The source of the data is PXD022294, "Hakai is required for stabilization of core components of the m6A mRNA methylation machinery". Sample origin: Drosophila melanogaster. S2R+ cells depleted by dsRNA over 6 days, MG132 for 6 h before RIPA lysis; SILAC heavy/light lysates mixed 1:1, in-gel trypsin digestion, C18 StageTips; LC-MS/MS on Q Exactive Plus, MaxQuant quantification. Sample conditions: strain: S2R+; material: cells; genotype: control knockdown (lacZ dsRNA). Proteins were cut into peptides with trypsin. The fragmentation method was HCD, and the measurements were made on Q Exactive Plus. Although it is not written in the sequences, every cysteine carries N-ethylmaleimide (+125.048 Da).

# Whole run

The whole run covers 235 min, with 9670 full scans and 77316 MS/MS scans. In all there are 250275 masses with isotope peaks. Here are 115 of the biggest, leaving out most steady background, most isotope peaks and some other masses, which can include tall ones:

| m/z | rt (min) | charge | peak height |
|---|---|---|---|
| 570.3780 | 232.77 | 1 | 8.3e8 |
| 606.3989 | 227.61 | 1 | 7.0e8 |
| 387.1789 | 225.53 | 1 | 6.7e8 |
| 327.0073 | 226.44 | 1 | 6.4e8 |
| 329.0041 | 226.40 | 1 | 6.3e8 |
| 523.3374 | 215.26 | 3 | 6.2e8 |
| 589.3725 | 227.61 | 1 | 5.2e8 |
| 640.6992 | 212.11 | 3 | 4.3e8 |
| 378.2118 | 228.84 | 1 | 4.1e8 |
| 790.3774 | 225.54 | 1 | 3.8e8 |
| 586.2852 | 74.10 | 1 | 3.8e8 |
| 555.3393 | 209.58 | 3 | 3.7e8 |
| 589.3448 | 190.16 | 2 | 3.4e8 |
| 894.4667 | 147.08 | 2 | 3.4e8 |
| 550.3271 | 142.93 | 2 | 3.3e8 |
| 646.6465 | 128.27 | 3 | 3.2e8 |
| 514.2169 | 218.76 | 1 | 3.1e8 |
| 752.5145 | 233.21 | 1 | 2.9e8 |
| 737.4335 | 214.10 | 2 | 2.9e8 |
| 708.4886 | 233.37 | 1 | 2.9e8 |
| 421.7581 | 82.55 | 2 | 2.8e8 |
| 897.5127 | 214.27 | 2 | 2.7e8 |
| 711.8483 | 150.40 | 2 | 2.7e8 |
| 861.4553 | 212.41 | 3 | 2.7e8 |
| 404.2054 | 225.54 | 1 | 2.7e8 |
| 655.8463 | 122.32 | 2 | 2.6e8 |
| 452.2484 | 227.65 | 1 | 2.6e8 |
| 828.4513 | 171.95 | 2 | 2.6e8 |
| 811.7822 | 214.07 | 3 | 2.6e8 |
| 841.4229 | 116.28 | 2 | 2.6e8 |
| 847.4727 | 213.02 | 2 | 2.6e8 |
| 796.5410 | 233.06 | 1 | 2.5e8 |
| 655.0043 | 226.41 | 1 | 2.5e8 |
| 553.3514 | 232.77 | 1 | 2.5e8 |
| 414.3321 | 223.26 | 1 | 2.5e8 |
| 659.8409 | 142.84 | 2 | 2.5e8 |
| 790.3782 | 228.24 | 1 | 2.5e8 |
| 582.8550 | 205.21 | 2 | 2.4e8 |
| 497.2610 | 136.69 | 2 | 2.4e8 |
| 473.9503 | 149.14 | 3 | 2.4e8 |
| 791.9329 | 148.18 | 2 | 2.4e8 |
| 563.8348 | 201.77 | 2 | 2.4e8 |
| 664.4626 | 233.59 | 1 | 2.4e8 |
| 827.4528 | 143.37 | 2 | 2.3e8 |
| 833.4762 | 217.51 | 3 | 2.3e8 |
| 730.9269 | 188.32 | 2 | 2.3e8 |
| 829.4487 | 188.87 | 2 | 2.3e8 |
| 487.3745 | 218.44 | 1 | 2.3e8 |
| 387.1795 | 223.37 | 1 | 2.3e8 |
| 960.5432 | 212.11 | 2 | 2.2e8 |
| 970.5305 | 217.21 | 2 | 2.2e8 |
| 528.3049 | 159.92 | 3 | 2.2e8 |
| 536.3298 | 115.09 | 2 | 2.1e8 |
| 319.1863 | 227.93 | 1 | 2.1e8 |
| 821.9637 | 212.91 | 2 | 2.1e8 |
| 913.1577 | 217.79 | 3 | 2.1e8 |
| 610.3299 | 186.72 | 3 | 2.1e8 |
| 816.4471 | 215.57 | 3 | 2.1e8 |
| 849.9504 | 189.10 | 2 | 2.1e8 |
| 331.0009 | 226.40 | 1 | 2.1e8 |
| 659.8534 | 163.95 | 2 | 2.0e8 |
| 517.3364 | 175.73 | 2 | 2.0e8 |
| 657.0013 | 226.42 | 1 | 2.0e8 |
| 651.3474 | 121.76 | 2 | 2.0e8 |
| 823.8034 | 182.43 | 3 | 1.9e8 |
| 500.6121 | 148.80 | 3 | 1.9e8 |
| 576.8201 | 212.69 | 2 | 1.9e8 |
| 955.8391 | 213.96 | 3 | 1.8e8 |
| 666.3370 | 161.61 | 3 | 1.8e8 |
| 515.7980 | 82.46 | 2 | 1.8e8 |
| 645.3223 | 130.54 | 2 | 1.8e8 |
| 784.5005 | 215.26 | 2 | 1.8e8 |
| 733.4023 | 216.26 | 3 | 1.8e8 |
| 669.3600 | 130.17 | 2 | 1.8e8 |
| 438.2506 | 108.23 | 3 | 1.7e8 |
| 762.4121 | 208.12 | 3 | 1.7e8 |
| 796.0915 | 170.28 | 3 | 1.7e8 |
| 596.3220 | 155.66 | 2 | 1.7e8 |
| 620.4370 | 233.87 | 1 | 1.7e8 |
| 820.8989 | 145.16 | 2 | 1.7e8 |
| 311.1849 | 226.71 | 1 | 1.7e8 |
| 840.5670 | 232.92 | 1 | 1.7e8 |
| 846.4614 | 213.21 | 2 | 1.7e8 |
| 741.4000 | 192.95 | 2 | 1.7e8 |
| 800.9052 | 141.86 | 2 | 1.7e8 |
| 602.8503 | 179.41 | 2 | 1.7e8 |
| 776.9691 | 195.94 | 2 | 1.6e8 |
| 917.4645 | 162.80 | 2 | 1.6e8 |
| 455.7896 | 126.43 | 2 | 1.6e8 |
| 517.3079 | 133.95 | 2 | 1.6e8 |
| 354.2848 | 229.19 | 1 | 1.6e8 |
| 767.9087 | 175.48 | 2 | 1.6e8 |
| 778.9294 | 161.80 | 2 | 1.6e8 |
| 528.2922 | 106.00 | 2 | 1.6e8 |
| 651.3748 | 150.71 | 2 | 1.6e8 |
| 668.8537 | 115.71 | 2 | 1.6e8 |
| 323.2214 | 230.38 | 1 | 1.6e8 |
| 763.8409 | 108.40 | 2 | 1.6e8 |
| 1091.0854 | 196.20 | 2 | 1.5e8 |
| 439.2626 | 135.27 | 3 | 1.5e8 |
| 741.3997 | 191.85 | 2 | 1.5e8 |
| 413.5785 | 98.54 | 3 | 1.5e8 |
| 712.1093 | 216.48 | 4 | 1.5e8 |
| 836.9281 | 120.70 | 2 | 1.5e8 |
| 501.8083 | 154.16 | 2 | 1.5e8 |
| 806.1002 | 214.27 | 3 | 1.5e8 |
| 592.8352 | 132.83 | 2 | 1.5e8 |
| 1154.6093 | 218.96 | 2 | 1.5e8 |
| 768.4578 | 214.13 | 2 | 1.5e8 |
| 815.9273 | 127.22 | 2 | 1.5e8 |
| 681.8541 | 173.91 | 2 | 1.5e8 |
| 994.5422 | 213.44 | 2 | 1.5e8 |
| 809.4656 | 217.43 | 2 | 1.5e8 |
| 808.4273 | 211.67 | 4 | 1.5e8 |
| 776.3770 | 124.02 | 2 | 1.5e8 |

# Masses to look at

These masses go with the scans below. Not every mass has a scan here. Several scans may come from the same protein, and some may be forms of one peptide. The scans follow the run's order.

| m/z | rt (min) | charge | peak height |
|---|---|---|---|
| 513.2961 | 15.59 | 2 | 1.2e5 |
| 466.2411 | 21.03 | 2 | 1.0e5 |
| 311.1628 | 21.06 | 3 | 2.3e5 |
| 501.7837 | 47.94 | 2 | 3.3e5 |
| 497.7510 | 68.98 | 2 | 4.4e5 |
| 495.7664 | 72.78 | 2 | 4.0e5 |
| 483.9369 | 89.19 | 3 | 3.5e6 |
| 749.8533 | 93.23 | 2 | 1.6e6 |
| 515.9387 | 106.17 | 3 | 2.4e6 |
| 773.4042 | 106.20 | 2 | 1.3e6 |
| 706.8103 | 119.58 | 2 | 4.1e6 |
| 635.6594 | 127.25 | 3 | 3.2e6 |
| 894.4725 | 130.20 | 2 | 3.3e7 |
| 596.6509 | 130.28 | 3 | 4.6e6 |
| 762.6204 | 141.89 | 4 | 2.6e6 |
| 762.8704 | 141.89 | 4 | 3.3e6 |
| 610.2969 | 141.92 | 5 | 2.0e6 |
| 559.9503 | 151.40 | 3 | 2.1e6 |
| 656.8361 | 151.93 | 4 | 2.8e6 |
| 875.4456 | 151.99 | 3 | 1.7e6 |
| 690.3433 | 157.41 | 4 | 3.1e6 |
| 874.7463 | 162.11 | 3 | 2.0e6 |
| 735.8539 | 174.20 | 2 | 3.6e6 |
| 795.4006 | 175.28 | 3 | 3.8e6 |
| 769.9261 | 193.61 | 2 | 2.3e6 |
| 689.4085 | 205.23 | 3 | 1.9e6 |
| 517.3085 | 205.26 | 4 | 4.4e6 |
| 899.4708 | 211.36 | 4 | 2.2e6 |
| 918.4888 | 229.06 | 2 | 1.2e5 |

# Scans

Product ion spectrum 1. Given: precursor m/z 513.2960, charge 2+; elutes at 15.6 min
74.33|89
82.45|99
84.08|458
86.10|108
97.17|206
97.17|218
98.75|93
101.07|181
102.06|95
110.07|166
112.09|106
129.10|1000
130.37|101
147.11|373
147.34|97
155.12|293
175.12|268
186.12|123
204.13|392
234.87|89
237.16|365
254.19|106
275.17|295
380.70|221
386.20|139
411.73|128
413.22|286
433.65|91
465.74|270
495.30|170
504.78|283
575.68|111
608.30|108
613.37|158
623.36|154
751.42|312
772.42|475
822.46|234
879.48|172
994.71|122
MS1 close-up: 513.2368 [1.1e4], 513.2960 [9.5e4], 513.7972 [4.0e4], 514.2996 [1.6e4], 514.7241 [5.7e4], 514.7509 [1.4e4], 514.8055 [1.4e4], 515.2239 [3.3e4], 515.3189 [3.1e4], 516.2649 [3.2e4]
Labelled peaks: 147.11 is y1 +K; 204.13 is y2 +G; 275.17 is y3 +A; 613.37 is y6 +PLQ; 413.22 is b3 +RQQ; 623.36 is b5 +PL; 751.42 is b6 +Q; 822.46 is b7 +A; 411.73 is b7^2; 879.48 is b8 +G; 129.10 is y1-H2O; 186.12 is y2-H2O; 386.20 is y4-NH3; 504.78 is prec-NH3^2; 84.08 is Imm-K-NH3; 86.10 is Imm-L/I; 101.07 is Imm-Q; 112.09 is Imm-R-NH3
Candidate: RQQPLQAGK, 85%
From: Teneurin-m (Ten-m, O61307)

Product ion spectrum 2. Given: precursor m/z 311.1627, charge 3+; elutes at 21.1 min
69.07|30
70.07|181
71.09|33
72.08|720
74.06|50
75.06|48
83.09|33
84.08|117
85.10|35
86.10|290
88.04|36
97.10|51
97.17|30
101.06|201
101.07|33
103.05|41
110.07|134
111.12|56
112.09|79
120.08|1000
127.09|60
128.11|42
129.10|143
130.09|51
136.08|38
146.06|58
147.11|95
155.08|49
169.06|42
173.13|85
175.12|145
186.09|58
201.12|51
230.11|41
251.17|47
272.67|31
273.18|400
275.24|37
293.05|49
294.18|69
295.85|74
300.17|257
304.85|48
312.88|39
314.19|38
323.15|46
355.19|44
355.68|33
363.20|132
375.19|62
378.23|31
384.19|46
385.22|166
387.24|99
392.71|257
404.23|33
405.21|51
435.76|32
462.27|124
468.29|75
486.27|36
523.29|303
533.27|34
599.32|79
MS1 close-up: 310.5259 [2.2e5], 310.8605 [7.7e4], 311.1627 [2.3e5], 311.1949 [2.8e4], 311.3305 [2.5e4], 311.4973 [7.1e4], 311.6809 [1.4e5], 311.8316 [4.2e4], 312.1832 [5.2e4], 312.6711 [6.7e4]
Labelled peaks: 175.12 is y1 +R; 363.20 is y3 +ST; 462.27 is y4 +V; 599.32 is y5 +H; 300.17 is y5^2; 392.71 is y7^2 +GQ; 355.19 is y6-H2O^2; 355.68 is y6-NH3^2; 384.19 is y7-NH3^2; 186.09 is int. GQ; 323.15 is int. GQH; 72.08 is Imm-V; 74.06 is Imm-T; 101.07 is Imm-Q; 110.07 is Imm-H; 112.09 is Imm-R-NH3; 120.08 is Imm-F
Candidate: FGQHVSTR, 85%
From: Teneurin-m (Ten-m, O61307)

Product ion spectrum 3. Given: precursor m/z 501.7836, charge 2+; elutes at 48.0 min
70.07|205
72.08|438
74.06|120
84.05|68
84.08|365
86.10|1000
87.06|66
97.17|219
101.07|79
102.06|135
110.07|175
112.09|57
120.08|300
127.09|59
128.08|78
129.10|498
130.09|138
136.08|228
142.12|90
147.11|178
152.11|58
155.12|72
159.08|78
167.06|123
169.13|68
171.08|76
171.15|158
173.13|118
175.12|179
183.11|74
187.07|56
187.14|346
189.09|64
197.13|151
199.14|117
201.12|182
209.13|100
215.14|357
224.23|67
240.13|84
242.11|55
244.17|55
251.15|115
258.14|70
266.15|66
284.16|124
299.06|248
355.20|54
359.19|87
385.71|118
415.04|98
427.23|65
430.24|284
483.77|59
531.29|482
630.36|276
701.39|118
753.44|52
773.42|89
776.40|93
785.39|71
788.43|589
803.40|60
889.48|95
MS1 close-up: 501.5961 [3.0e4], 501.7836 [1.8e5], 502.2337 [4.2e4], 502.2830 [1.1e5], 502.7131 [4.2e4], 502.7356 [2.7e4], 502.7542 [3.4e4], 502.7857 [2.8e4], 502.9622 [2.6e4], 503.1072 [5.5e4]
Labelled peaks: 175.12 is y1 +R; 430.24 is y4 +PTG; 531.29 is y5 +T; 266.15 is y5^2; 630.36 is y6 +V; 701.39 is y7 +A; 788.43 is y8 +S; 889.48 is y9 +T; 215.14 is b2 +LT; 385.71 is y8-H2O^2; 197.13 is b2-H2O; 284.16 is b3-H2O; 355.20 is b4-H2O; 187.14 is a2; 159.08 is int. SA; 171.08 is int. TS-H2O; 173.13 is int. VT-CO; 183.11 is int. VT-H2O; 189.09 is int. TS; 201.12 is int. VT; 240.13 is int. SAV-H2O; 258.14 is int. SAV; 359.19 is int. TSAV; 70.07 is Imm-P; 72.08 is Imm-V; 74.06 is Imm-T; 86.10 is Imm-L/I; 112.09 is Imm-R-NH3
Candidate: LTSAVTPTGR, 99%
From: Teneurin-m (Ten-m, O61307)

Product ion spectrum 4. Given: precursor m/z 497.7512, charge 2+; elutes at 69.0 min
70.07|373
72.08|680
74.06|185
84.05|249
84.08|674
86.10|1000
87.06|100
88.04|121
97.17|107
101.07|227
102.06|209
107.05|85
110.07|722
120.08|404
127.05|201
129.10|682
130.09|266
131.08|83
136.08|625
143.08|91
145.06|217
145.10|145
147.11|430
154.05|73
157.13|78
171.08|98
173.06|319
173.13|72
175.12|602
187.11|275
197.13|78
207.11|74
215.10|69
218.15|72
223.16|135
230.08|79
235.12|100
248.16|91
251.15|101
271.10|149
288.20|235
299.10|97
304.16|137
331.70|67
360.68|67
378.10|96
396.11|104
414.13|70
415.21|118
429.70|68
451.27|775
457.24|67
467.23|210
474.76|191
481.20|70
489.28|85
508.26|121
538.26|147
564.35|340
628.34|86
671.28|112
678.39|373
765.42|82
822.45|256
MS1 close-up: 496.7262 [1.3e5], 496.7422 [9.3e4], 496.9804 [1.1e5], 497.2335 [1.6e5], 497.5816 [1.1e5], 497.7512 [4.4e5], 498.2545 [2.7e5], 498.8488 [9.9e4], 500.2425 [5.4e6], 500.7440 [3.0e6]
Labelled peaks: 175.12 is y1 +R; 288.20 is y2 +L; 451.27 is y3 +Y; 564.35 is y4 +I; 678.39 is y5 +N; 765.42 is y6 +S; 822.45 is y7 +G; 173.06 is b2 +GD; 230.08 is b3 +G; 299.10 is b4-H2O; 414.13 is b5-NH3; 145.06 is a2; 86.10 is Imm-L/I; 87.06 is Imm-N; 88.04 is Imm-D; 136.08 is Imm-Y
Candidate: GDGSNIYLR, 99%
From: Teneurin-m (Ten-m, O61307)

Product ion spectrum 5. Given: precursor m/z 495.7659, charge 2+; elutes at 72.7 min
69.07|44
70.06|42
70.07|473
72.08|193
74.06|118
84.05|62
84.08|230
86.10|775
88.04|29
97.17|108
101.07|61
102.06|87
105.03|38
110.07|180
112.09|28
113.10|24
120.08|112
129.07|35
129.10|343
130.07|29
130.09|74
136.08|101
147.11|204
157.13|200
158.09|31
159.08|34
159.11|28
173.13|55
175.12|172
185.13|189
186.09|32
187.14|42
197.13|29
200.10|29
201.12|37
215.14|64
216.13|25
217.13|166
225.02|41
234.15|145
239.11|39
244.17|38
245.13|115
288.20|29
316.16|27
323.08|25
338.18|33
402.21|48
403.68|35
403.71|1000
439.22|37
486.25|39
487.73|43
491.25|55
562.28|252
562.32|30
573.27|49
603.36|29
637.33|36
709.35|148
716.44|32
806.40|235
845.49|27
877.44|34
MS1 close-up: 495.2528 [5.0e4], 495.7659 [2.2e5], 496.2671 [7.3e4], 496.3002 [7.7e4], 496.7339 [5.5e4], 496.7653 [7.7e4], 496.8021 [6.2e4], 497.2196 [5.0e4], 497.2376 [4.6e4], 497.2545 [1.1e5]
Labelled peaks: 147.11 is y1 +K; 234.15 is y2 +S; 491.25 is y5 +GAE; 562.28 is y6 +A; 709.35 is y7 +F; 806.40 is y8 +P; 403.71 is y8^2; 877.44 is y9 +A; 439.22 is y9^2; 185.13 is b2 +IA; 129.10 is y1-H2O; 130.09 is y1-NH3; 216.13 is y2-H2O; 157.13 is a2; 101.07 is int. AG-CO; 129.07 is int. AG; 200.10 is int. AGA; 217.13 is int. PF-CO; 245.13 is int. PF; 316.16 is int. APF; 573.27 is int. PFAGAE; 70.07 is Imm-P; 84.05 is Imm-E-H2O; 84.08 is Imm-K-NH3; 86.10 is Imm-L/I; 102.06 is Imm-E; 120.08 is Imm-F
Candidate: IAPFAGAESK, 99%
From: Teneurin-m (Ten-m, O61307)

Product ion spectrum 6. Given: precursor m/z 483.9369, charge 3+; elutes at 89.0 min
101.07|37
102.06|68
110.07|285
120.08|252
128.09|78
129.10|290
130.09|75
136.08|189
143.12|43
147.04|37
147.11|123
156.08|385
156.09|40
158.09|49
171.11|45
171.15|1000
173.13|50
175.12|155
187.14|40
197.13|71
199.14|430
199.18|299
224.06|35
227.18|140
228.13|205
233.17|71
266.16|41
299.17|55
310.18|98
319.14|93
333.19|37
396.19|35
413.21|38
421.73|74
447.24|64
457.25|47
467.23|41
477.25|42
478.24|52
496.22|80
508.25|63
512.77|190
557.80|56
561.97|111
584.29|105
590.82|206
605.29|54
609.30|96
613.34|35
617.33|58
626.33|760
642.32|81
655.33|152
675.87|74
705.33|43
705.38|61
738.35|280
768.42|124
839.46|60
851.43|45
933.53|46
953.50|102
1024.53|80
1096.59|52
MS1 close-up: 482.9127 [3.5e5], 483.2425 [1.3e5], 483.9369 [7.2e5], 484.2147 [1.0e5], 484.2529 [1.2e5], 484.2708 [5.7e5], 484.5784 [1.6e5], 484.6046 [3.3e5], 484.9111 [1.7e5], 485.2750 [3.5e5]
Labelled peaks: no assignments
Candidate: no peptide assigned

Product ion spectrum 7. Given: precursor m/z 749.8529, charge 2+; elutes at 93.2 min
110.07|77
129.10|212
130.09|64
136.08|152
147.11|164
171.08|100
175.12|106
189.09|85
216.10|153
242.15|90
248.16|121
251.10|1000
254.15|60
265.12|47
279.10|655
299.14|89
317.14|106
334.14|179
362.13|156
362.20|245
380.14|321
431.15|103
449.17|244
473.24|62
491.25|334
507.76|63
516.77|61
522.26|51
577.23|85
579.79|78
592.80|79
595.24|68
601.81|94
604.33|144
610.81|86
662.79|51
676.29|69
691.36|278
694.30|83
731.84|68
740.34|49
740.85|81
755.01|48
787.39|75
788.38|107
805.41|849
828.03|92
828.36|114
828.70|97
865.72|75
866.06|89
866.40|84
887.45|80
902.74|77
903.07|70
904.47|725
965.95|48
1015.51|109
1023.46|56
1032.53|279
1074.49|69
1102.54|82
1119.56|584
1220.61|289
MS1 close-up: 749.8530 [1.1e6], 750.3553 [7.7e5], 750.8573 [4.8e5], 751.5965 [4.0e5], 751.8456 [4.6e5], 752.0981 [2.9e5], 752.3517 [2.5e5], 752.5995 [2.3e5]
Labelled peaks: 147.11 is y1 +K; 248.16 is y2 +T; 362.20 is y3 +N; 491.25 is y4 +E; 604.33 is y5 +I; 691.36 is y6 +S; 805.41 is y7 +N; 904.47 is y8 +V; 1032.53 is y9 +Q; 516.77 is y9^2; 1119.56 is y10 +S; 1220.61 is y11 +T; 610.81 is y11^2; 279.10 is b2 +DY; 380.14 is b3 +T; 595.24 is b5 +SQ; 694.30 is b6 +V; 129.10 is y1-H2O; 130.09 is y1-NH3; 473.24 is y4-H2O; 787.39 is y7-H2O; 788.38 is y7-NH3; 887.45 is y8-NH3; 1015.51 is y9-NH3; 507.76 is y9-H2O^2; 1102.54 is y10-NH3; 601.81 is y11-H2O^2; 362.13 is b3-H2O; 449.17 is b4-H2O; 577.23 is b5-H2O; 676.29 is b6-H2O; 251.10 is a2; 740.85 is prec-H2O^2; 171.08 is int. TS-H2O; 189.09 is int. TS; 216.10 is int. SQ; 265.12 is int. YT; 299.14 is int. TSQ-H2O; 317.14 is int. TSQ; 136.08 is Imm-Y
Candidate: DYTSQVNSIENTK, 99%
From: Teneurin-m (Ten-m, O61307)

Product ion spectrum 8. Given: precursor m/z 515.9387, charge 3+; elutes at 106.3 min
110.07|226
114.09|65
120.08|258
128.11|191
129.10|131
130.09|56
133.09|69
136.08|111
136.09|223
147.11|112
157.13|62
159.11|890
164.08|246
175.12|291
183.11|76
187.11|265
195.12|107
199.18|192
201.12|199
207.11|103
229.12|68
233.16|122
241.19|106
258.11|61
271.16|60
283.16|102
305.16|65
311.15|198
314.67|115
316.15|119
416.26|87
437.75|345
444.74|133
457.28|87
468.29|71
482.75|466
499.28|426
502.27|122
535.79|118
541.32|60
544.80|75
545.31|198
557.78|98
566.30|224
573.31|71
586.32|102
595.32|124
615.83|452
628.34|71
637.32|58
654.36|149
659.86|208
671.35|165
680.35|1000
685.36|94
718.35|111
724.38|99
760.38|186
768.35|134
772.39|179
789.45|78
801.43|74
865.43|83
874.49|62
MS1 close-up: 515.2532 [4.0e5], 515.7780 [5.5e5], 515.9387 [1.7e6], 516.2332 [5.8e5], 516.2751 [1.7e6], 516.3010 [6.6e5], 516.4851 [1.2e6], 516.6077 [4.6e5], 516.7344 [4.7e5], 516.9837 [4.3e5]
Labelled peaks: 175.12 is y1 +R; 874.49 is y7; 437.75 is y7^2; 502.27 is y8^2 +E; 566.30 is y9^2 +Q; 615.83 is y10^2 +V; 680.35 is y11^2 +E; 187.11 is b2 +SV; 316.15 is b3 +E; 557.78 is y9-NH3^2; 671.35 is y11-H2O^2; 159.11 is a2; 120.08 is Imm-F
Candidate: SVEVQEPGFELRR, 99%
From: Teneurin-m (Ten-m, O61307)

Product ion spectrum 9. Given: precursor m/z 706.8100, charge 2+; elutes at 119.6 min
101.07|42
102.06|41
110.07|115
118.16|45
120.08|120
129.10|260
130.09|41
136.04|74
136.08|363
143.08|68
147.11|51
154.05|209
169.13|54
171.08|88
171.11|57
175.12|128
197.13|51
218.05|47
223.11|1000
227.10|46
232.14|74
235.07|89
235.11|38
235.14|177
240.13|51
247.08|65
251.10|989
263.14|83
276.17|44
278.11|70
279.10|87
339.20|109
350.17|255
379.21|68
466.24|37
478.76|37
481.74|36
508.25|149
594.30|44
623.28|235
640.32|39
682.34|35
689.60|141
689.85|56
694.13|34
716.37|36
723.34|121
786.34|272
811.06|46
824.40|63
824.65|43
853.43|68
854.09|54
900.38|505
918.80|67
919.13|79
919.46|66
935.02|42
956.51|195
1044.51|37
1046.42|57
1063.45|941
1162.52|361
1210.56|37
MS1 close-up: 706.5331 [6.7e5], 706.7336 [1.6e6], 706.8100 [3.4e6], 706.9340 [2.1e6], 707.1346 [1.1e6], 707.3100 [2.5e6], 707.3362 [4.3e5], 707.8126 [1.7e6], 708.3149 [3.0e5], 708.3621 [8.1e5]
Labelled peaks: 175.12 is y1 +R; 232.14 is y2 +G; 379.21 is y3 +F; 508.25 is y4 +E; 623.28 is y5 +D; 786.34 is y6 +Y; 900.38 is y7 +N; 1063.45 is y8 +Y; 1162.52 is y9 +V; 251.10 is b2 +SY; 350.17 is b3 +V; 1046.42 is y8-NH3; 223.11 is a2; 235.14 is int. YV-CO; 263.14 is int. YV; 278.11 is int. YN; 279.10 is int. YD; 102.06 is Imm-E; 120.08 is Imm-F; 136.08 is Imm-Y
Candidate: SYVYNYDEFGR, 99%
From: Teneurin-m (Ten-m, O61307)

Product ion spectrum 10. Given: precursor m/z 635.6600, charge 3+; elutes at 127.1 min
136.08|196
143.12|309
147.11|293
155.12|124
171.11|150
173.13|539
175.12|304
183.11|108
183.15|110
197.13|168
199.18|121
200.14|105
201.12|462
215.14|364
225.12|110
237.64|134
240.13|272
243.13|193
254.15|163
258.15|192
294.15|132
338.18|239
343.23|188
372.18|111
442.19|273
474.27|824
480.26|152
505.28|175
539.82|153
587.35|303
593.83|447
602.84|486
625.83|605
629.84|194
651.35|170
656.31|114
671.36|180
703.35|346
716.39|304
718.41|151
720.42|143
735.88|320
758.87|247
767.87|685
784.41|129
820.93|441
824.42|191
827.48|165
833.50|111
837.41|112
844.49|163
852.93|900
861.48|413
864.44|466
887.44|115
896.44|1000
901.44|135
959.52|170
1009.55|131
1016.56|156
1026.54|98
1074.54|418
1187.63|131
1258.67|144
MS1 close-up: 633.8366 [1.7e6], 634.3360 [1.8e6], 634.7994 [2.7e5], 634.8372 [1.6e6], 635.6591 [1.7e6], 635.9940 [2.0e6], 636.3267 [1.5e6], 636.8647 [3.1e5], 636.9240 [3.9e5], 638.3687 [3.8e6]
Labelled peaks: 175.12 is y1 +R; 474.27 is y4 +PTT; 237.64 is y4^2; 587.35 is y5 +L; 716.39 is y6 +E; 844.49 is y7 +K; 959.52 is y8 +D; 480.26 is y8^2; 1074.54 is y9 +D; 1187.63 is y10 +I; 1258.67 is y11 +A; 629.84 is y11^2; 703.35 is y12^2 +M(ox); 767.87 is y13^2 +E; 824.42 is y14^2 +I; 852.93 is y15^2 +G; 896.44 is y16^2 +S; 201.12 is b2 +LS; 258.15 is b3 +G; 671.36 is y12-CH4SO^2; 735.88 is y13-CH4SO^2; 758.87 is y13-H2O^2; 820.93 is y15-CH4SO^2; 864.44 is y16-CH4SO^2; 887.44 is y16-H2O^2; 183.11 is b2-H2O; 240.13 is b3-H2O; 173.13 is a2; 143.12 is int. GI-CO; 171.11 is int. GI; 215.14 is int. IE-CO; 225.12 is int. IE-H2O; 243.13 is int. IE
Candidate: LSGIEM(ox)AIDDKELPTTR, 99%
From: Teneurin-m (Ten-m, O61307)

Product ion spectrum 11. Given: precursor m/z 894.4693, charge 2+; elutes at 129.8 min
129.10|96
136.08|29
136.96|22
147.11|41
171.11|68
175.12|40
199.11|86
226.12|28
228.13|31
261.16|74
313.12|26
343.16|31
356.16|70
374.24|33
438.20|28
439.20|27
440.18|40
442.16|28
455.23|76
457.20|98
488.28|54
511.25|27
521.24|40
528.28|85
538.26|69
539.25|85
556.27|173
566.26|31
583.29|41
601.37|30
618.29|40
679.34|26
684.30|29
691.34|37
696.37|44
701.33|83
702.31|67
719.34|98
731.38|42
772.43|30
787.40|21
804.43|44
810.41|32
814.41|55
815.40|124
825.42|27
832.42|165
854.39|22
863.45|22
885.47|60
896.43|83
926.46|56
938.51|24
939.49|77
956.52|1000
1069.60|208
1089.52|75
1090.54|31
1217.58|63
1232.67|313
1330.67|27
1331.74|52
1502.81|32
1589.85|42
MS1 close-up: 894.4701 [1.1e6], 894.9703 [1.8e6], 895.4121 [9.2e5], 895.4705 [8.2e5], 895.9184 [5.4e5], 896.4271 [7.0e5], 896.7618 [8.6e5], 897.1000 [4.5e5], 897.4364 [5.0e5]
Labelled peaks: 147.11 is y1 +K; 261.16 is y2 +N; 374.24 is y3 +I; 488.28 is y4 +N; 601.37 is y5 +L; 772.43 is y7 +GN; 956.52 is y9 +PS; 1069.60 is y10 +I; 1232.67 is y11 +Y; 1331.74 is y12 +V; 1502.81 is y14 +GN; 199.11 is b2 +TP; 343.16 is b4 +SG; 457.20 is b5 +N; 556.27 is b6 +V; 719.34 is b7 +Y; 832.42 is b8 +I; 129.10 is y1-H2O; 938.51 is y9-H2O; 939.49 is y9-NH3; 439.20 is b5-H2O; 440.18 is b5-NH3; 538.26 is b6-H2O; 539.25 is b6-NH3; 701.33 is b7-H2O; 702.31 is b7-NH3; 814.41 is b8-H2O; 815.40 is b8-NH3; 171.11 is a2; 528.28 is a6; 691.34 is a7; 804.43 is a8; 885.47 is prec-H2O^2; 228.13 is int. NL; 356.16 is int. PSGN; 455.23 is int. PSGNV; 583.29 is int. PSGNLN; 618.29 is int. PSGNVY; 136.08 is Imm-Y
Candidate: TPSGNVYIPSGNLNINK, 99%
From: Teneurin-m (Ten-m, O61307)
Probably co-isolated: ENSELQYTFTEATTR (2+), giving 175.12 is y1; 825.42 is y7; 926.46 is y8; 1089.52 is y9; 1217.58 is y10; 1330.67 is y11

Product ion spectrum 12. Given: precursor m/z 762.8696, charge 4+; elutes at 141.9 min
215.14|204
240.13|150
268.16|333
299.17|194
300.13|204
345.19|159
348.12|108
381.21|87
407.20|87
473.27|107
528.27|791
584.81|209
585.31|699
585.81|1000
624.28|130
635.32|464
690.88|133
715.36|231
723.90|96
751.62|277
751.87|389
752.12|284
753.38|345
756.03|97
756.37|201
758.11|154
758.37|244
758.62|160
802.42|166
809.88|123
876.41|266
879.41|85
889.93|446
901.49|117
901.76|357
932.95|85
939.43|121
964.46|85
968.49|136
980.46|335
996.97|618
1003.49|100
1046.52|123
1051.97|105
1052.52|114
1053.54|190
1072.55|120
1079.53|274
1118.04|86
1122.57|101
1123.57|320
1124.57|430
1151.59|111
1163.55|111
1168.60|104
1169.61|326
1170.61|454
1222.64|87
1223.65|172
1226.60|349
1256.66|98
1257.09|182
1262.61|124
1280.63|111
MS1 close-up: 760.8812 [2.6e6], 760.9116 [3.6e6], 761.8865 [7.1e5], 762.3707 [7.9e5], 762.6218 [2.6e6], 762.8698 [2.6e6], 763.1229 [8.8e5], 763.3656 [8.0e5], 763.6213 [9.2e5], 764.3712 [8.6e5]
Labelled peaks: 268.16 is y4^2; 407.20 is y6^2 +YD; 528.27 is y8^2 +LE; 635.32 is y10^2 +VD; 809.88 is y13^2 +YAD; 939.43 is y16^2 +SGD; 1051.97 is y18^2 +PQ; 901.76 is y23^3; 345.19 is b3 +TSR; 473.27 is b8^2; 715.36 is b13^2; 889.93 is b16^2 +YAD; 996.97 is b18^2 +VD; 1118.04 is b20^2 +LE; 1257.09 is b22^2 +YD; 758.11 is prec-H2O^4; 758.37 is prec-NH3^4; 758.62 is prec-NH3^4 iso1
Candidate: TSRPISFRPQSGDYADVDLEYDRFGR at M+1, 90%
From: Teneurin-m (Ten-m, O61307)

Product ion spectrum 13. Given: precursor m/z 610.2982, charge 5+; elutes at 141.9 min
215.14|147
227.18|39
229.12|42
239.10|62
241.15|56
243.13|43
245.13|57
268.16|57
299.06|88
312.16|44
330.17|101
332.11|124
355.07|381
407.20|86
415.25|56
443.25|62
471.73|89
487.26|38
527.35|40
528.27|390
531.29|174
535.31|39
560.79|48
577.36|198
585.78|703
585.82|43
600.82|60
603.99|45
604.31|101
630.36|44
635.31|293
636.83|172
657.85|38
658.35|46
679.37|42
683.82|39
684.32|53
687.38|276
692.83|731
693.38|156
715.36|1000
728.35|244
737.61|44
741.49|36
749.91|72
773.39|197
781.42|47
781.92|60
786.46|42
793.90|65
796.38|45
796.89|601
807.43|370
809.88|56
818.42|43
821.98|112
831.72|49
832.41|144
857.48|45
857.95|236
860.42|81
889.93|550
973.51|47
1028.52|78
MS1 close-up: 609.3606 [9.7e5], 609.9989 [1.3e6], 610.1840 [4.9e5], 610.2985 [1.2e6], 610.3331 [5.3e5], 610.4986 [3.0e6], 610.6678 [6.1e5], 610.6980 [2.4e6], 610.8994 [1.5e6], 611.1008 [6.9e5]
Labelled peaks: 535.31 is y4; 268.16 is y4^2; 407.20 is y6^2 +YD; 471.73 is y7^2 +E; 528.27 is y8^2 +L; 585.78 is y9^2 +D; 635.31 is y10^2 +V; 692.83 is y11^2 +D; 728.35 is y12^2 +A; 809.88 is y13^2 +Y; 831.72 is y21^3; 585.82 is b10^2; 657.85 is b12^2 +SG; 715.36 is b13^2 +D; 796.89 is b14^2 +Y; 832.41 is b15^2 +A; 889.93 is b16^2 +D; 796.38 is y6-NH3; 683.82 is y11-H2O^2; 229.12 is int. DL; 243.13 is int. LE; 658.35 is b12^2 iso1; 684.32 is y11-H2O^2 iso1
Candidate: TSRPISFRPQSGDYADVDLEYDRFGR, 90%
From: Teneurin-m (Ten-m, O61307)
Probably co-isolated: ITDIIGKDDGLGVENLR (3+), giving 215.14 is b2; 330.17 is b3; 443.25 is b4; 531.29 is y4; 630.36 is y5; 687.38 is y6; 857.48 is y8; 1028.52 is b10

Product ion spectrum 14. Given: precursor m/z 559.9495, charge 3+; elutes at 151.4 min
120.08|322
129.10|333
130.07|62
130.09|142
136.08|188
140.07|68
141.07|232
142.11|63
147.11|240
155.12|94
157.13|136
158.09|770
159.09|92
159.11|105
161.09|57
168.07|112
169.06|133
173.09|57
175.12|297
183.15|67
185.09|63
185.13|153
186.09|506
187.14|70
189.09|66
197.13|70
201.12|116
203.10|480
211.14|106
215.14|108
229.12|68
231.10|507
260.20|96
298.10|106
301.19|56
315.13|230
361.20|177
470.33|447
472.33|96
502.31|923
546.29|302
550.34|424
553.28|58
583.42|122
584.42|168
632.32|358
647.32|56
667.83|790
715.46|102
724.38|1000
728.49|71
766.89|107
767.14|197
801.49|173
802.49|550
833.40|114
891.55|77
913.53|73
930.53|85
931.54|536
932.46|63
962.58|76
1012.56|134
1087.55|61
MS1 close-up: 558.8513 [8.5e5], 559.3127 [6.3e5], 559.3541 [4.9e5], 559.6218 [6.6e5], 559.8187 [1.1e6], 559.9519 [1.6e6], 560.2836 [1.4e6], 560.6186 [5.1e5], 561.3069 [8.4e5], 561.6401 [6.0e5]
Labelled peaks: 175.12 is y1 +R; 361.20 is y2 +W; 546.29 is y8^2; 632.32 is y10^2 +GD; 667.83 is y11^2 +A; 724.38 is y12^2 +I; 231.10 is b2 +TE; 158.09 is y1-NH3; 203.10 is a2; 120.08 is Imm-F; 159.09 is Imm-W
Candidate: TEIAGDLANRFEWR, 90%
From: Teneurin-m (Ten-m, O61307)

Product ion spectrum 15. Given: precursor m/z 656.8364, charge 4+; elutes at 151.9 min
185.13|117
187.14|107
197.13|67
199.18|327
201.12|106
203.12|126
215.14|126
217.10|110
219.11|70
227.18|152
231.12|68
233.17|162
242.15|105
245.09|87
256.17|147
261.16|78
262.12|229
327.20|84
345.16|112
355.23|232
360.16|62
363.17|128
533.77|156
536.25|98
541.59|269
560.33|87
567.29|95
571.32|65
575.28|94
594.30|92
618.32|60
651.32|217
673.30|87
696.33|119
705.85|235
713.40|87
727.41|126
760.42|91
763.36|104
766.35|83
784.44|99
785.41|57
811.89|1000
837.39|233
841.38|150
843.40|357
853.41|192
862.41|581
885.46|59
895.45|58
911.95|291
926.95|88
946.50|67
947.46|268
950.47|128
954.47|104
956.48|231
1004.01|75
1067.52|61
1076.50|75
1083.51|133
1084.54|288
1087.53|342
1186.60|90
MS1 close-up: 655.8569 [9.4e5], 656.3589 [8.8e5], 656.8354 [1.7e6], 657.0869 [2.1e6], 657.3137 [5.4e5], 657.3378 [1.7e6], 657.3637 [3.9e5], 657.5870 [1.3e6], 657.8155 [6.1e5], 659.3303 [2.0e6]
Labelled peaks: 651.32 is y5; 766.35 is y6 +D; 837.39 is y7 +A; 950.47 is y8 +I; 1087.53 is y9 +H; 1186.60 is y10 +V; 705.85 is y12^2 +SH; 763.36 is y13^2 +D; 811.89 is y14^2 +P; 541.59 is y14^3; 862.41 is y15^2 +T; 575.28 is y15^3; 911.95 is y16^2 +V; 947.46 is y17^2 +A; 1004.01 is y18^2 +L; 262.12 is b2 +FN; 363.17 is b3 +T; 618.32 is b6 +IAA; 853.41 is y15-H2O^2; 245.09 is b2-NH3; 345.16 is b3-H2O; 713.40 is b7-H2O; 784.44 is b8-H2O; 785.41 is b8-NH3; 885.46 is b17-H2O^2; 185.13 is int. IA; 187.14 is int. TI-CO; 197.13 is int. TI-H2O; 201.12 is int. VT; 215.14 is int. TI; 256.17 is int. IAA; 327.20 is int. AALA; 355.23 is int. ALAV; 536.25 is int. PDSHV; 673.30 is int. PDSHVH
Candidate: FNTIAALAVTPDSHVHIADQANYR, 99%
From: Teneurin-m (Ten-m, O61307)

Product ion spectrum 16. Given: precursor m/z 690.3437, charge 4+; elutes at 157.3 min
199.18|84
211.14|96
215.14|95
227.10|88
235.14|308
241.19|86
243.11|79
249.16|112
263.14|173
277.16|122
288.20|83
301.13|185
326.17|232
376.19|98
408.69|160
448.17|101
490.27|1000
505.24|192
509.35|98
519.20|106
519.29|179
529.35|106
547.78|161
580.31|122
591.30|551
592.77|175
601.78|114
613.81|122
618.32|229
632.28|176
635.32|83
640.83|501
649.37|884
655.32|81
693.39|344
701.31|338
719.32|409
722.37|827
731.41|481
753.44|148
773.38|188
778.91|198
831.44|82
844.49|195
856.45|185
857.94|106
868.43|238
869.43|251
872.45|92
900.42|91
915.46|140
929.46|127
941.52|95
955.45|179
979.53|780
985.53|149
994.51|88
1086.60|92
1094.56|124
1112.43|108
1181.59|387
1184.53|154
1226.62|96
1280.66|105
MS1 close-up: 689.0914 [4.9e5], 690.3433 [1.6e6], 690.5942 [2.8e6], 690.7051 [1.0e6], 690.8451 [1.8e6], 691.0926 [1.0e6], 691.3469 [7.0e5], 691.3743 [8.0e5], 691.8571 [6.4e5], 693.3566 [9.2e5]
Labelled peaks: 288.20 is y2 +IR; 529.35 is y4 +QI; 753.44 is y6 +SH; 979.53 is y8 +PE; 490.27 is y8^2; 1094.56 is y9 +D; 547.78 is y9^2; 1181.59 is y10 +S; 591.30 is y10^2; 1280.66 is y11 +V; 640.83 is y11^2; 722.37 is y12^2 +Y; 778.91 is y13^2 +L; 857.94 is y15^2 +GT; 915.46 is y16^2 +D; 301.13 is b2 +YH; 448.17 is b3 +M(ox); 519.20 is b4 +A; 632.28 is b5 +L; 719.32 is b6 +S; 408.69 is b7^2 +P; 929.46 is b8 +L; 601.78 is b11^2 +DGT; 655.32 is b6-CH4SO; 701.31 is b6-H2O; 1184.53 is b11-H2O; 592.77 is b11-H2O^2; 211.14 is int. PL; 215.14 is int. TL; 227.10 is int. PE; 235.14 is int. YV-CO; 249.16 is int. LY-CO; 263.14 is int. YV; 277.16 is int. LY; 326.17 is int. PLD
Candidate: YHM(ox)ALSPLDGTLYVSDPESHQIIR, 99%
From: Teneurin-m (Ten-m, O61307)
Probably co-isolated: HSELLLYQNQILIESNR (3+), giving 376.19 is y3; 505.24 is y4; 580.31 is b5; 618.32 is y5; 693.39 is b6; 731.41 is y6; 844.49 is y7; 856.45 is b7; 1086.60 is y9; 1226.62 is b10

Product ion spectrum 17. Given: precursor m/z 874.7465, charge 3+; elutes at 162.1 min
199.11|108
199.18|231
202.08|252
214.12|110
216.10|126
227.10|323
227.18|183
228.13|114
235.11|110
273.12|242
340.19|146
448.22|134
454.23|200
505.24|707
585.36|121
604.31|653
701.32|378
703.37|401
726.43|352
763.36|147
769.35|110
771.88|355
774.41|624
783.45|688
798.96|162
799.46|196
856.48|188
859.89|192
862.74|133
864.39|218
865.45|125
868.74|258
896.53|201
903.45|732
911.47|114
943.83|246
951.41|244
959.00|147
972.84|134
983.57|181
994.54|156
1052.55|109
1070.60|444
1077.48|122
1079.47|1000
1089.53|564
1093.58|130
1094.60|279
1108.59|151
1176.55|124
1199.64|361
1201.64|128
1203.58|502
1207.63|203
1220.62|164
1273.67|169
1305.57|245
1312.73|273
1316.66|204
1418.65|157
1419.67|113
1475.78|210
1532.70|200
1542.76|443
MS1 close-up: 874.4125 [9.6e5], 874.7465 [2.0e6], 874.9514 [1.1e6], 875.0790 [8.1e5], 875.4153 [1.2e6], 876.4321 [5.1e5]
Labelled peaks: 448.22 is y4; 505.24 is y5 +G; 604.31 is y6 +V; 703.37 is y7 +V; 774.41 is y8 +A; 903.45 is y9 +E; 1089.53 is y10 +W; 1203.58 is y11 +N; 1316.66 is y12 +L; 1542.76 is y14 +PE; 771.88 is y14^2; 701.32 is b6; 864.39 is b7 +Y; 951.41 is b8 +S; 1079.47 is b9 +Q; 1305.57 is b11 +PE; 1418.65 is b12 +L; 1532.70 is b13 +N; 859.89 is b14^2 +W; 216.10 is y4-NH3^2; 763.36 is y14-NH3^2; 868.74 is prec-NH3^3; 199.11 is int. PE-CO; 202.08 is int. GSG; 227.10 is int. PE; 228.13 is int. LN; 340.19 is int. PEL; 454.23 is int. PELN; 769.35 is int. PELNWE
Candidate: VRDTNDYSQPELNWEAVVGSGER at M+1, 99%
From: Teneurin-m (Ten-m, O61307)

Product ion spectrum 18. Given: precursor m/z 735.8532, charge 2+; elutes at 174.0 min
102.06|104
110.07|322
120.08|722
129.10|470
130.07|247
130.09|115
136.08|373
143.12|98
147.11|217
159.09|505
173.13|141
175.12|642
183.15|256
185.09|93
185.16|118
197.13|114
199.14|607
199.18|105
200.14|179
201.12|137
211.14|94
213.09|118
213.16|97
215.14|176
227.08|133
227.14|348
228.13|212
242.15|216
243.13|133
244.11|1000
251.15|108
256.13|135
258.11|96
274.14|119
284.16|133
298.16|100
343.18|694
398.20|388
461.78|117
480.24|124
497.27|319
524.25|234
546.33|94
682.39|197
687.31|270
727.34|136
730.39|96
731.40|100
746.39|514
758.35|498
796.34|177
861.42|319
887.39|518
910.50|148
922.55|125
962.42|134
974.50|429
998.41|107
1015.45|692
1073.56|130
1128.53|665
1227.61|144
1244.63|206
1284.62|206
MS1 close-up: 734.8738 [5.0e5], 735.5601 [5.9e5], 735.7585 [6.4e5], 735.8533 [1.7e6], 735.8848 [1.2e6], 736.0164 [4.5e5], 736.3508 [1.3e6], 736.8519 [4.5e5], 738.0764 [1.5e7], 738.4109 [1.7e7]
Labelled peaks: 175.12 is y1 +R; 524.25 is y4 +SFD; 687.31 is y5 +Y; 758.35 is y6 +A; 887.39 is y7 +E; 1015.45 is y8 +Q; 1128.53 is y9 +L; 1227.61 is y10 +V; 1284.62 is y11 +G; 244.11 is b2 +WG; 343.18 is b3 +V; 998.41 is y8-NH3; 727.34 is prec-NH3^2; 185.16 is int. VL-CO; 213.16 is int. VL; 242.15 is int. LQ; 258.11 is int. QE; 102.06 is Imm-E; 120.08 is Imm-F; 136.08 is Imm-Y; 159.09 is Imm-W
Candidate: WGVLQEAYSFDR, 99%
From: Teneurin-m (Ten-m, O61307)

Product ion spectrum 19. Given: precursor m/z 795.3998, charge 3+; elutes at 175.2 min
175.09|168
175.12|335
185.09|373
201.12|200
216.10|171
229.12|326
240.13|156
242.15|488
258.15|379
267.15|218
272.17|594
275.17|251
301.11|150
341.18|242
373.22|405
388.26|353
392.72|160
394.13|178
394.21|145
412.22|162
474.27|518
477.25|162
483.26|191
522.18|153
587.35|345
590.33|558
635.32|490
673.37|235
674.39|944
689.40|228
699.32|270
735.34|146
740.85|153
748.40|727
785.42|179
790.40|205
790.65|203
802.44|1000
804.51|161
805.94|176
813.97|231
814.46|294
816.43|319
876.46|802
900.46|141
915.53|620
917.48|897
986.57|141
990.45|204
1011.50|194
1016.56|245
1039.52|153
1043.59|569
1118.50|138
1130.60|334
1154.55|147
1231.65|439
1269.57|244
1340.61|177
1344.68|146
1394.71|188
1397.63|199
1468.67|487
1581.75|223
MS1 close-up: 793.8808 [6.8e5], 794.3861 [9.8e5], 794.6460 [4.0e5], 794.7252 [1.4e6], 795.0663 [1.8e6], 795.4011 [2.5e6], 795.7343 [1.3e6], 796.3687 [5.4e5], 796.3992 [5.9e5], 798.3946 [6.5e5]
Labelled peaks: 175.12 is y1 +R; 272.17 is y2 +P; 373.22 is y3 +T; 474.27 is y4 +T; 587.35 is y5 +L; 674.39 is y6 +S; 802.44 is y7 +Q; 915.53 is y8 +L; 986.57 is y9 +A; 1043.59 is y10 +G; 1344.68 is y13 +DDA; 635.32 is b5; 748.40 is b6 +L; 876.46 is b7 +Q; 1039.52 is b8 +Y; 1154.55 is b9 +D; 1269.57 is b10 +D; 1340.61 is b11 +A; 1397.63 is b12 +G; 699.32 is b12^2; 1468.67 is b13 +A; 1581.75 is b14 +L; 785.42 is y7-NH3; 392.72 is y7-H2O^2; 201.12 is int. SL; 216.10 is int. QS; 242.15 is int. LQ; 394.13 is int. YDD; 522.18 is int. QYDD
Candidate: RSDYLLQYDDAGALQSLTTPR at M+1, 99%
From: Teneurin-m (Ten-m, O61307)

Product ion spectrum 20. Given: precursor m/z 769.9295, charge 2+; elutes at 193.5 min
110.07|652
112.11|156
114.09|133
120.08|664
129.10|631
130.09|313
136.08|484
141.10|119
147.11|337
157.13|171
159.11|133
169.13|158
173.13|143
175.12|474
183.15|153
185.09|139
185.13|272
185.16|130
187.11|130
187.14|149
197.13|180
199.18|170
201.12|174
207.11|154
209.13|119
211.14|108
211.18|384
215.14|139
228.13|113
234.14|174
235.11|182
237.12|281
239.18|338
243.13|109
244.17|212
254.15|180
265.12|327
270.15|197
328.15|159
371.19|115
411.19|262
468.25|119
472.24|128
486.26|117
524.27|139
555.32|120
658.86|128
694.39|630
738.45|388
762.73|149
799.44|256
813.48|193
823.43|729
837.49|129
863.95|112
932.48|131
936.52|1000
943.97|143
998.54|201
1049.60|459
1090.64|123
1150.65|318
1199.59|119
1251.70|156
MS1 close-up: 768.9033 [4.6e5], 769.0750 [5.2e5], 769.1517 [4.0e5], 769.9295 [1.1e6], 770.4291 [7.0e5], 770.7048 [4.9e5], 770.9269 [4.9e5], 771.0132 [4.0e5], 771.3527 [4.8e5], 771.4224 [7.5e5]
Labelled peaks: 175.12 is y1 +R; 694.39 is y6; 823.43 is y7 +E; 936.52 is y8 +L; 1049.60 is y9 +L; 1150.65 is y10 +T; 1251.70 is y11 +T; 187.11 is b2 +VS; 270.15 is b3-H2O; 371.19 is b4-H2O; 472.24 is b5-H2O; 159.11 is a2; 120.08 is Imm-F
Candidate: VSTTTLLEGFTLTR, 90%
From: Teneurin-m (Ten-m, O61307)

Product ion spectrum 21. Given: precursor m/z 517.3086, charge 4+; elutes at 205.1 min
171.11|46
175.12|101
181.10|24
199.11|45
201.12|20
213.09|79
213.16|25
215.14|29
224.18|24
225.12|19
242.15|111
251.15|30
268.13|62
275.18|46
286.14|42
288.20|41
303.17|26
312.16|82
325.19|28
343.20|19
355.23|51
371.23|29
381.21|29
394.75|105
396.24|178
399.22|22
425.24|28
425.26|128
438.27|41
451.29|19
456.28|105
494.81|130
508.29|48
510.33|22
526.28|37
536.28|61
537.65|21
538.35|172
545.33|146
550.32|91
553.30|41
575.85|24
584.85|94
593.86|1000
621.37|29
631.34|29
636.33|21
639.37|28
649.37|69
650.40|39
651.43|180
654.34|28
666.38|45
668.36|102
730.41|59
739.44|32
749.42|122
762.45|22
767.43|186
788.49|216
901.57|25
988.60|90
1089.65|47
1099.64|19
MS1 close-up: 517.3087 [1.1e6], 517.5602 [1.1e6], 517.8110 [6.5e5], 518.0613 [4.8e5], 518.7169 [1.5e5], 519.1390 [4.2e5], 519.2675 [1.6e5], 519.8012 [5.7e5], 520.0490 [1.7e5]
Labelled peaks: 175.12 is y1 +R; 288.20 is y2 +L; 425.26 is y3 +H; 538.35 is y4 +I; 651.43 is y5 +L; 788.49 is y6 +H; 394.75 is y6^2; 901.57 is y7 +L; 451.29 is y7^2; 988.60 is y8 +S; 494.81 is y8^2; 1089.65 is y9 +T; 545.33 is y9^2; 593.86 is y10^2 +P; 396.24 is y10^3; 650.40 is y11^2 +I; 537.65 is y14^3 +PDV; 242.15 is b2 +LQ; 355.23 is b3 +L; 456.28 is b4 +T; 668.36 is b6 +PD; 767.43 is b7 +V; 584.85 is y10-H2O^2; 225.12 is b2-NH3; 438.27 is b4-H2O; 749.42 is b7-H2O; 739.44 is a7; 171.11 is int. TP-CO; 181.10 is int. TP-H2O; 199.11 is int. TP; 201.12 is int. SL; 213.09 is int. PD; 213.16 is int. VI; 215.14 is int. LT; 251.15 is int. LH; 268.13 is int. PTS-H2O; 286.14 is int. PTS; 312.16 is int. PDV; 325.19 is int. QLT-H2O; 343.20 is int. QLT; 399.22 is int. IPTS; 425.24 is int. PDVI; 536.28 is int. PTSLH; 649.37 is int. PTSLHL
Candidate: LQLTPDVIPTSLHLIHLR, 99%
From: Teneurin-m (Ten-m, O61307)

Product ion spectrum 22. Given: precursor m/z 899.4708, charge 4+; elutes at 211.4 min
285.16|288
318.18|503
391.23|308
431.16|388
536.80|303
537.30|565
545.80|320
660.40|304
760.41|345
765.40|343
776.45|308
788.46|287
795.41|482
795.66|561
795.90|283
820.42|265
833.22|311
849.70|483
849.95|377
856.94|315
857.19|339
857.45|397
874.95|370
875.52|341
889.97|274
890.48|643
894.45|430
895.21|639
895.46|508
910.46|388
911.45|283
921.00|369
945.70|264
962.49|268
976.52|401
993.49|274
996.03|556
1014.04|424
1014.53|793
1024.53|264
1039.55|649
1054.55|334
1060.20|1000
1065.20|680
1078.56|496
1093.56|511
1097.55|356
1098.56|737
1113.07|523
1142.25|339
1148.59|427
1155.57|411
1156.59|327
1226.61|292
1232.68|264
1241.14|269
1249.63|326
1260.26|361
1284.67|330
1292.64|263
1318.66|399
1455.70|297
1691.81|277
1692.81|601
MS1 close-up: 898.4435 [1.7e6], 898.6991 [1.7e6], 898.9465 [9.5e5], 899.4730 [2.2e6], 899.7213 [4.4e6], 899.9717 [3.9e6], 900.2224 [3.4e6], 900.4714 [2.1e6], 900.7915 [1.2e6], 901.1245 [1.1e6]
Labelled peaks: 1155.57 is y10; 1318.66 is y11 +Y; 1455.70 is y12 +H; 1014.53 is y28^3; 1060.20 is y29^3 +H; 1142.25 is y31^3 +FV; 856.94 is y31^4; 318.18 is b3 +VAF; 1054.55 is b10; 976.52 is b19^2; 895.21 is prec-NH3^4; 857.19 is y31^4 iso1; 895.46 is prec-NH3^4 iso1
Candidate: VAFVHDTAGRLETILAGLSSTHYTYQDTTSLVK, 50%
From: Teneurin-m (Ten-m, O61307), if the peptide is right

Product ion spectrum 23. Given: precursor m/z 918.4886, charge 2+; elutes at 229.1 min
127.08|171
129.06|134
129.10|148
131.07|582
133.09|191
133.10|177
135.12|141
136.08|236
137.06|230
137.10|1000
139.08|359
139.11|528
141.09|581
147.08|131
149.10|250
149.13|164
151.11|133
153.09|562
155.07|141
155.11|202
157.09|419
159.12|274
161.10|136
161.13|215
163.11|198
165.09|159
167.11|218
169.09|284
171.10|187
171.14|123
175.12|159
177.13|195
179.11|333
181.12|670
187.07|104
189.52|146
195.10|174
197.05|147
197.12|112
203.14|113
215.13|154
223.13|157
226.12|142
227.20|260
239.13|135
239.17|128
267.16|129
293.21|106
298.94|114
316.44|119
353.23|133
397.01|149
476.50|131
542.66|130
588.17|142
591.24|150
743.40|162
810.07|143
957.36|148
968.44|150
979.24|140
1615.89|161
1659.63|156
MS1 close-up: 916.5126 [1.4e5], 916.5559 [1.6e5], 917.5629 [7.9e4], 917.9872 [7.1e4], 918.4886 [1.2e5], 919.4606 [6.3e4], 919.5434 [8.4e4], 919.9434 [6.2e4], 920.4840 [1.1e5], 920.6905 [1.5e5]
Labelled peaks: no assignments
Candidate: unidentified

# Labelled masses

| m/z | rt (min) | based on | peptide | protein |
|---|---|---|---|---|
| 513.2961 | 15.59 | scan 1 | RQQPLQAGK | Ten-m |
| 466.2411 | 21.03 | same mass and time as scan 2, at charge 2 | FGQHVSTR | Ten-m |
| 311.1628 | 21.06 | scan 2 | FGQHVSTR | Ten-m |
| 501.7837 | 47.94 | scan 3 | LTSAVTPTGR | Ten-m |
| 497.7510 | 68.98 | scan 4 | GDGSNIYLR | Ten-m |
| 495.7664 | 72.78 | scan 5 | IAPFAGAESK | Ten-m |
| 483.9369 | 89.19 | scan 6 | unlabelled | - |
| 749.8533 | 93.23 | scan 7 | DYTSQVNSIENTK | Ten-m |
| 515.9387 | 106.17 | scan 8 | SVEVQEPGFELRR | Ten-m |
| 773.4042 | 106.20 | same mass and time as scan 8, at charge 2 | SVEVQEPGFELRR | Ten-m |
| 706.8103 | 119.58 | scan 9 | SYVYNYDEFGR | Ten-m |
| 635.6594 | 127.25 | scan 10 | LSGIEM(ox)AIDDKELPTTR | Ten-m |
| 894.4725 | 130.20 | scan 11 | TPSGNVYIPSGNLNINK | Ten-m |
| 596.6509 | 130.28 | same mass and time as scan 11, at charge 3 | TPSGNVYIPSGNLNINK | Ten-m |
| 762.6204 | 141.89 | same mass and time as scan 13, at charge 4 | TSRPISFRPQSGDYADVDLEYDRFGR | Ten-m |
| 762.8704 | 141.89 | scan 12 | TSRPISFRPQSGDYADVDLEYDRFGR at M+1 | Ten-m |
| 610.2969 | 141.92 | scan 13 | TSRPISFRPQSGDYADVDLEYDRFGR | Ten-m |
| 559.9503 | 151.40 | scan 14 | TEIAGDLANRFEWR | Ten-m |
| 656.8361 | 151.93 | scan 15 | FNTIAALAVTPDSHVHIADQANYR | Ten-m |
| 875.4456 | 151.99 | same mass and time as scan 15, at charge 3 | FNTIAALAVTPDSHVHIADQANYR | Ten-m |
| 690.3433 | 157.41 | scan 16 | YHM(ox)ALSPLDGTLYVSDPESHQIIR | Ten-m |
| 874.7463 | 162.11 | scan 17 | VRDTNDYSQPELNWEAVVGSGER at M+1 | Ten-m |
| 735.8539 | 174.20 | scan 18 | WGVLQEAYSFDR | Ten-m |
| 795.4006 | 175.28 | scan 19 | RSDYLLQYDDAGALQSLTTPR at M+1 | Ten-m |
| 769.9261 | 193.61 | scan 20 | VSTTTLLEGFTLTR | Ten-m |
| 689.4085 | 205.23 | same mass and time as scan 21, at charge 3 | LQLTPDVIPTSLHLIHLR | Ten-m |
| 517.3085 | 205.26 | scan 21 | LQLTPDVIPTSLHLIHLR | Ten-m |
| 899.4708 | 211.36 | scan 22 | VAFVHDTAGRLETILAGLSSTHYTYQDTTSLVK (uncertain) | Ten-m, if the peptide is right |
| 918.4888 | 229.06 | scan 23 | unlabelled | - |

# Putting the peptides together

- Scans 1, 2, 3, 4, 5, 7, 8, 9, 10, 11, 12, 13, 14, 15, 16, 17, 18, 19, 20 and 21: 19 peptides of Teneurin-m (Ten-m, O61307). These scans cover residues 148-164, 881-894, 1022-1039, 1133-1141, 1219-1265, 1440-1449, 1472-1495, 1528-1535, 1573-1585, 1631-1651, 1743-1756, 1761-1769, 1822-1847, 1853-1864, 1899-1919, 2002-2014 and 2051-2067 of its 2731 residues. Scan 22 may belong here too.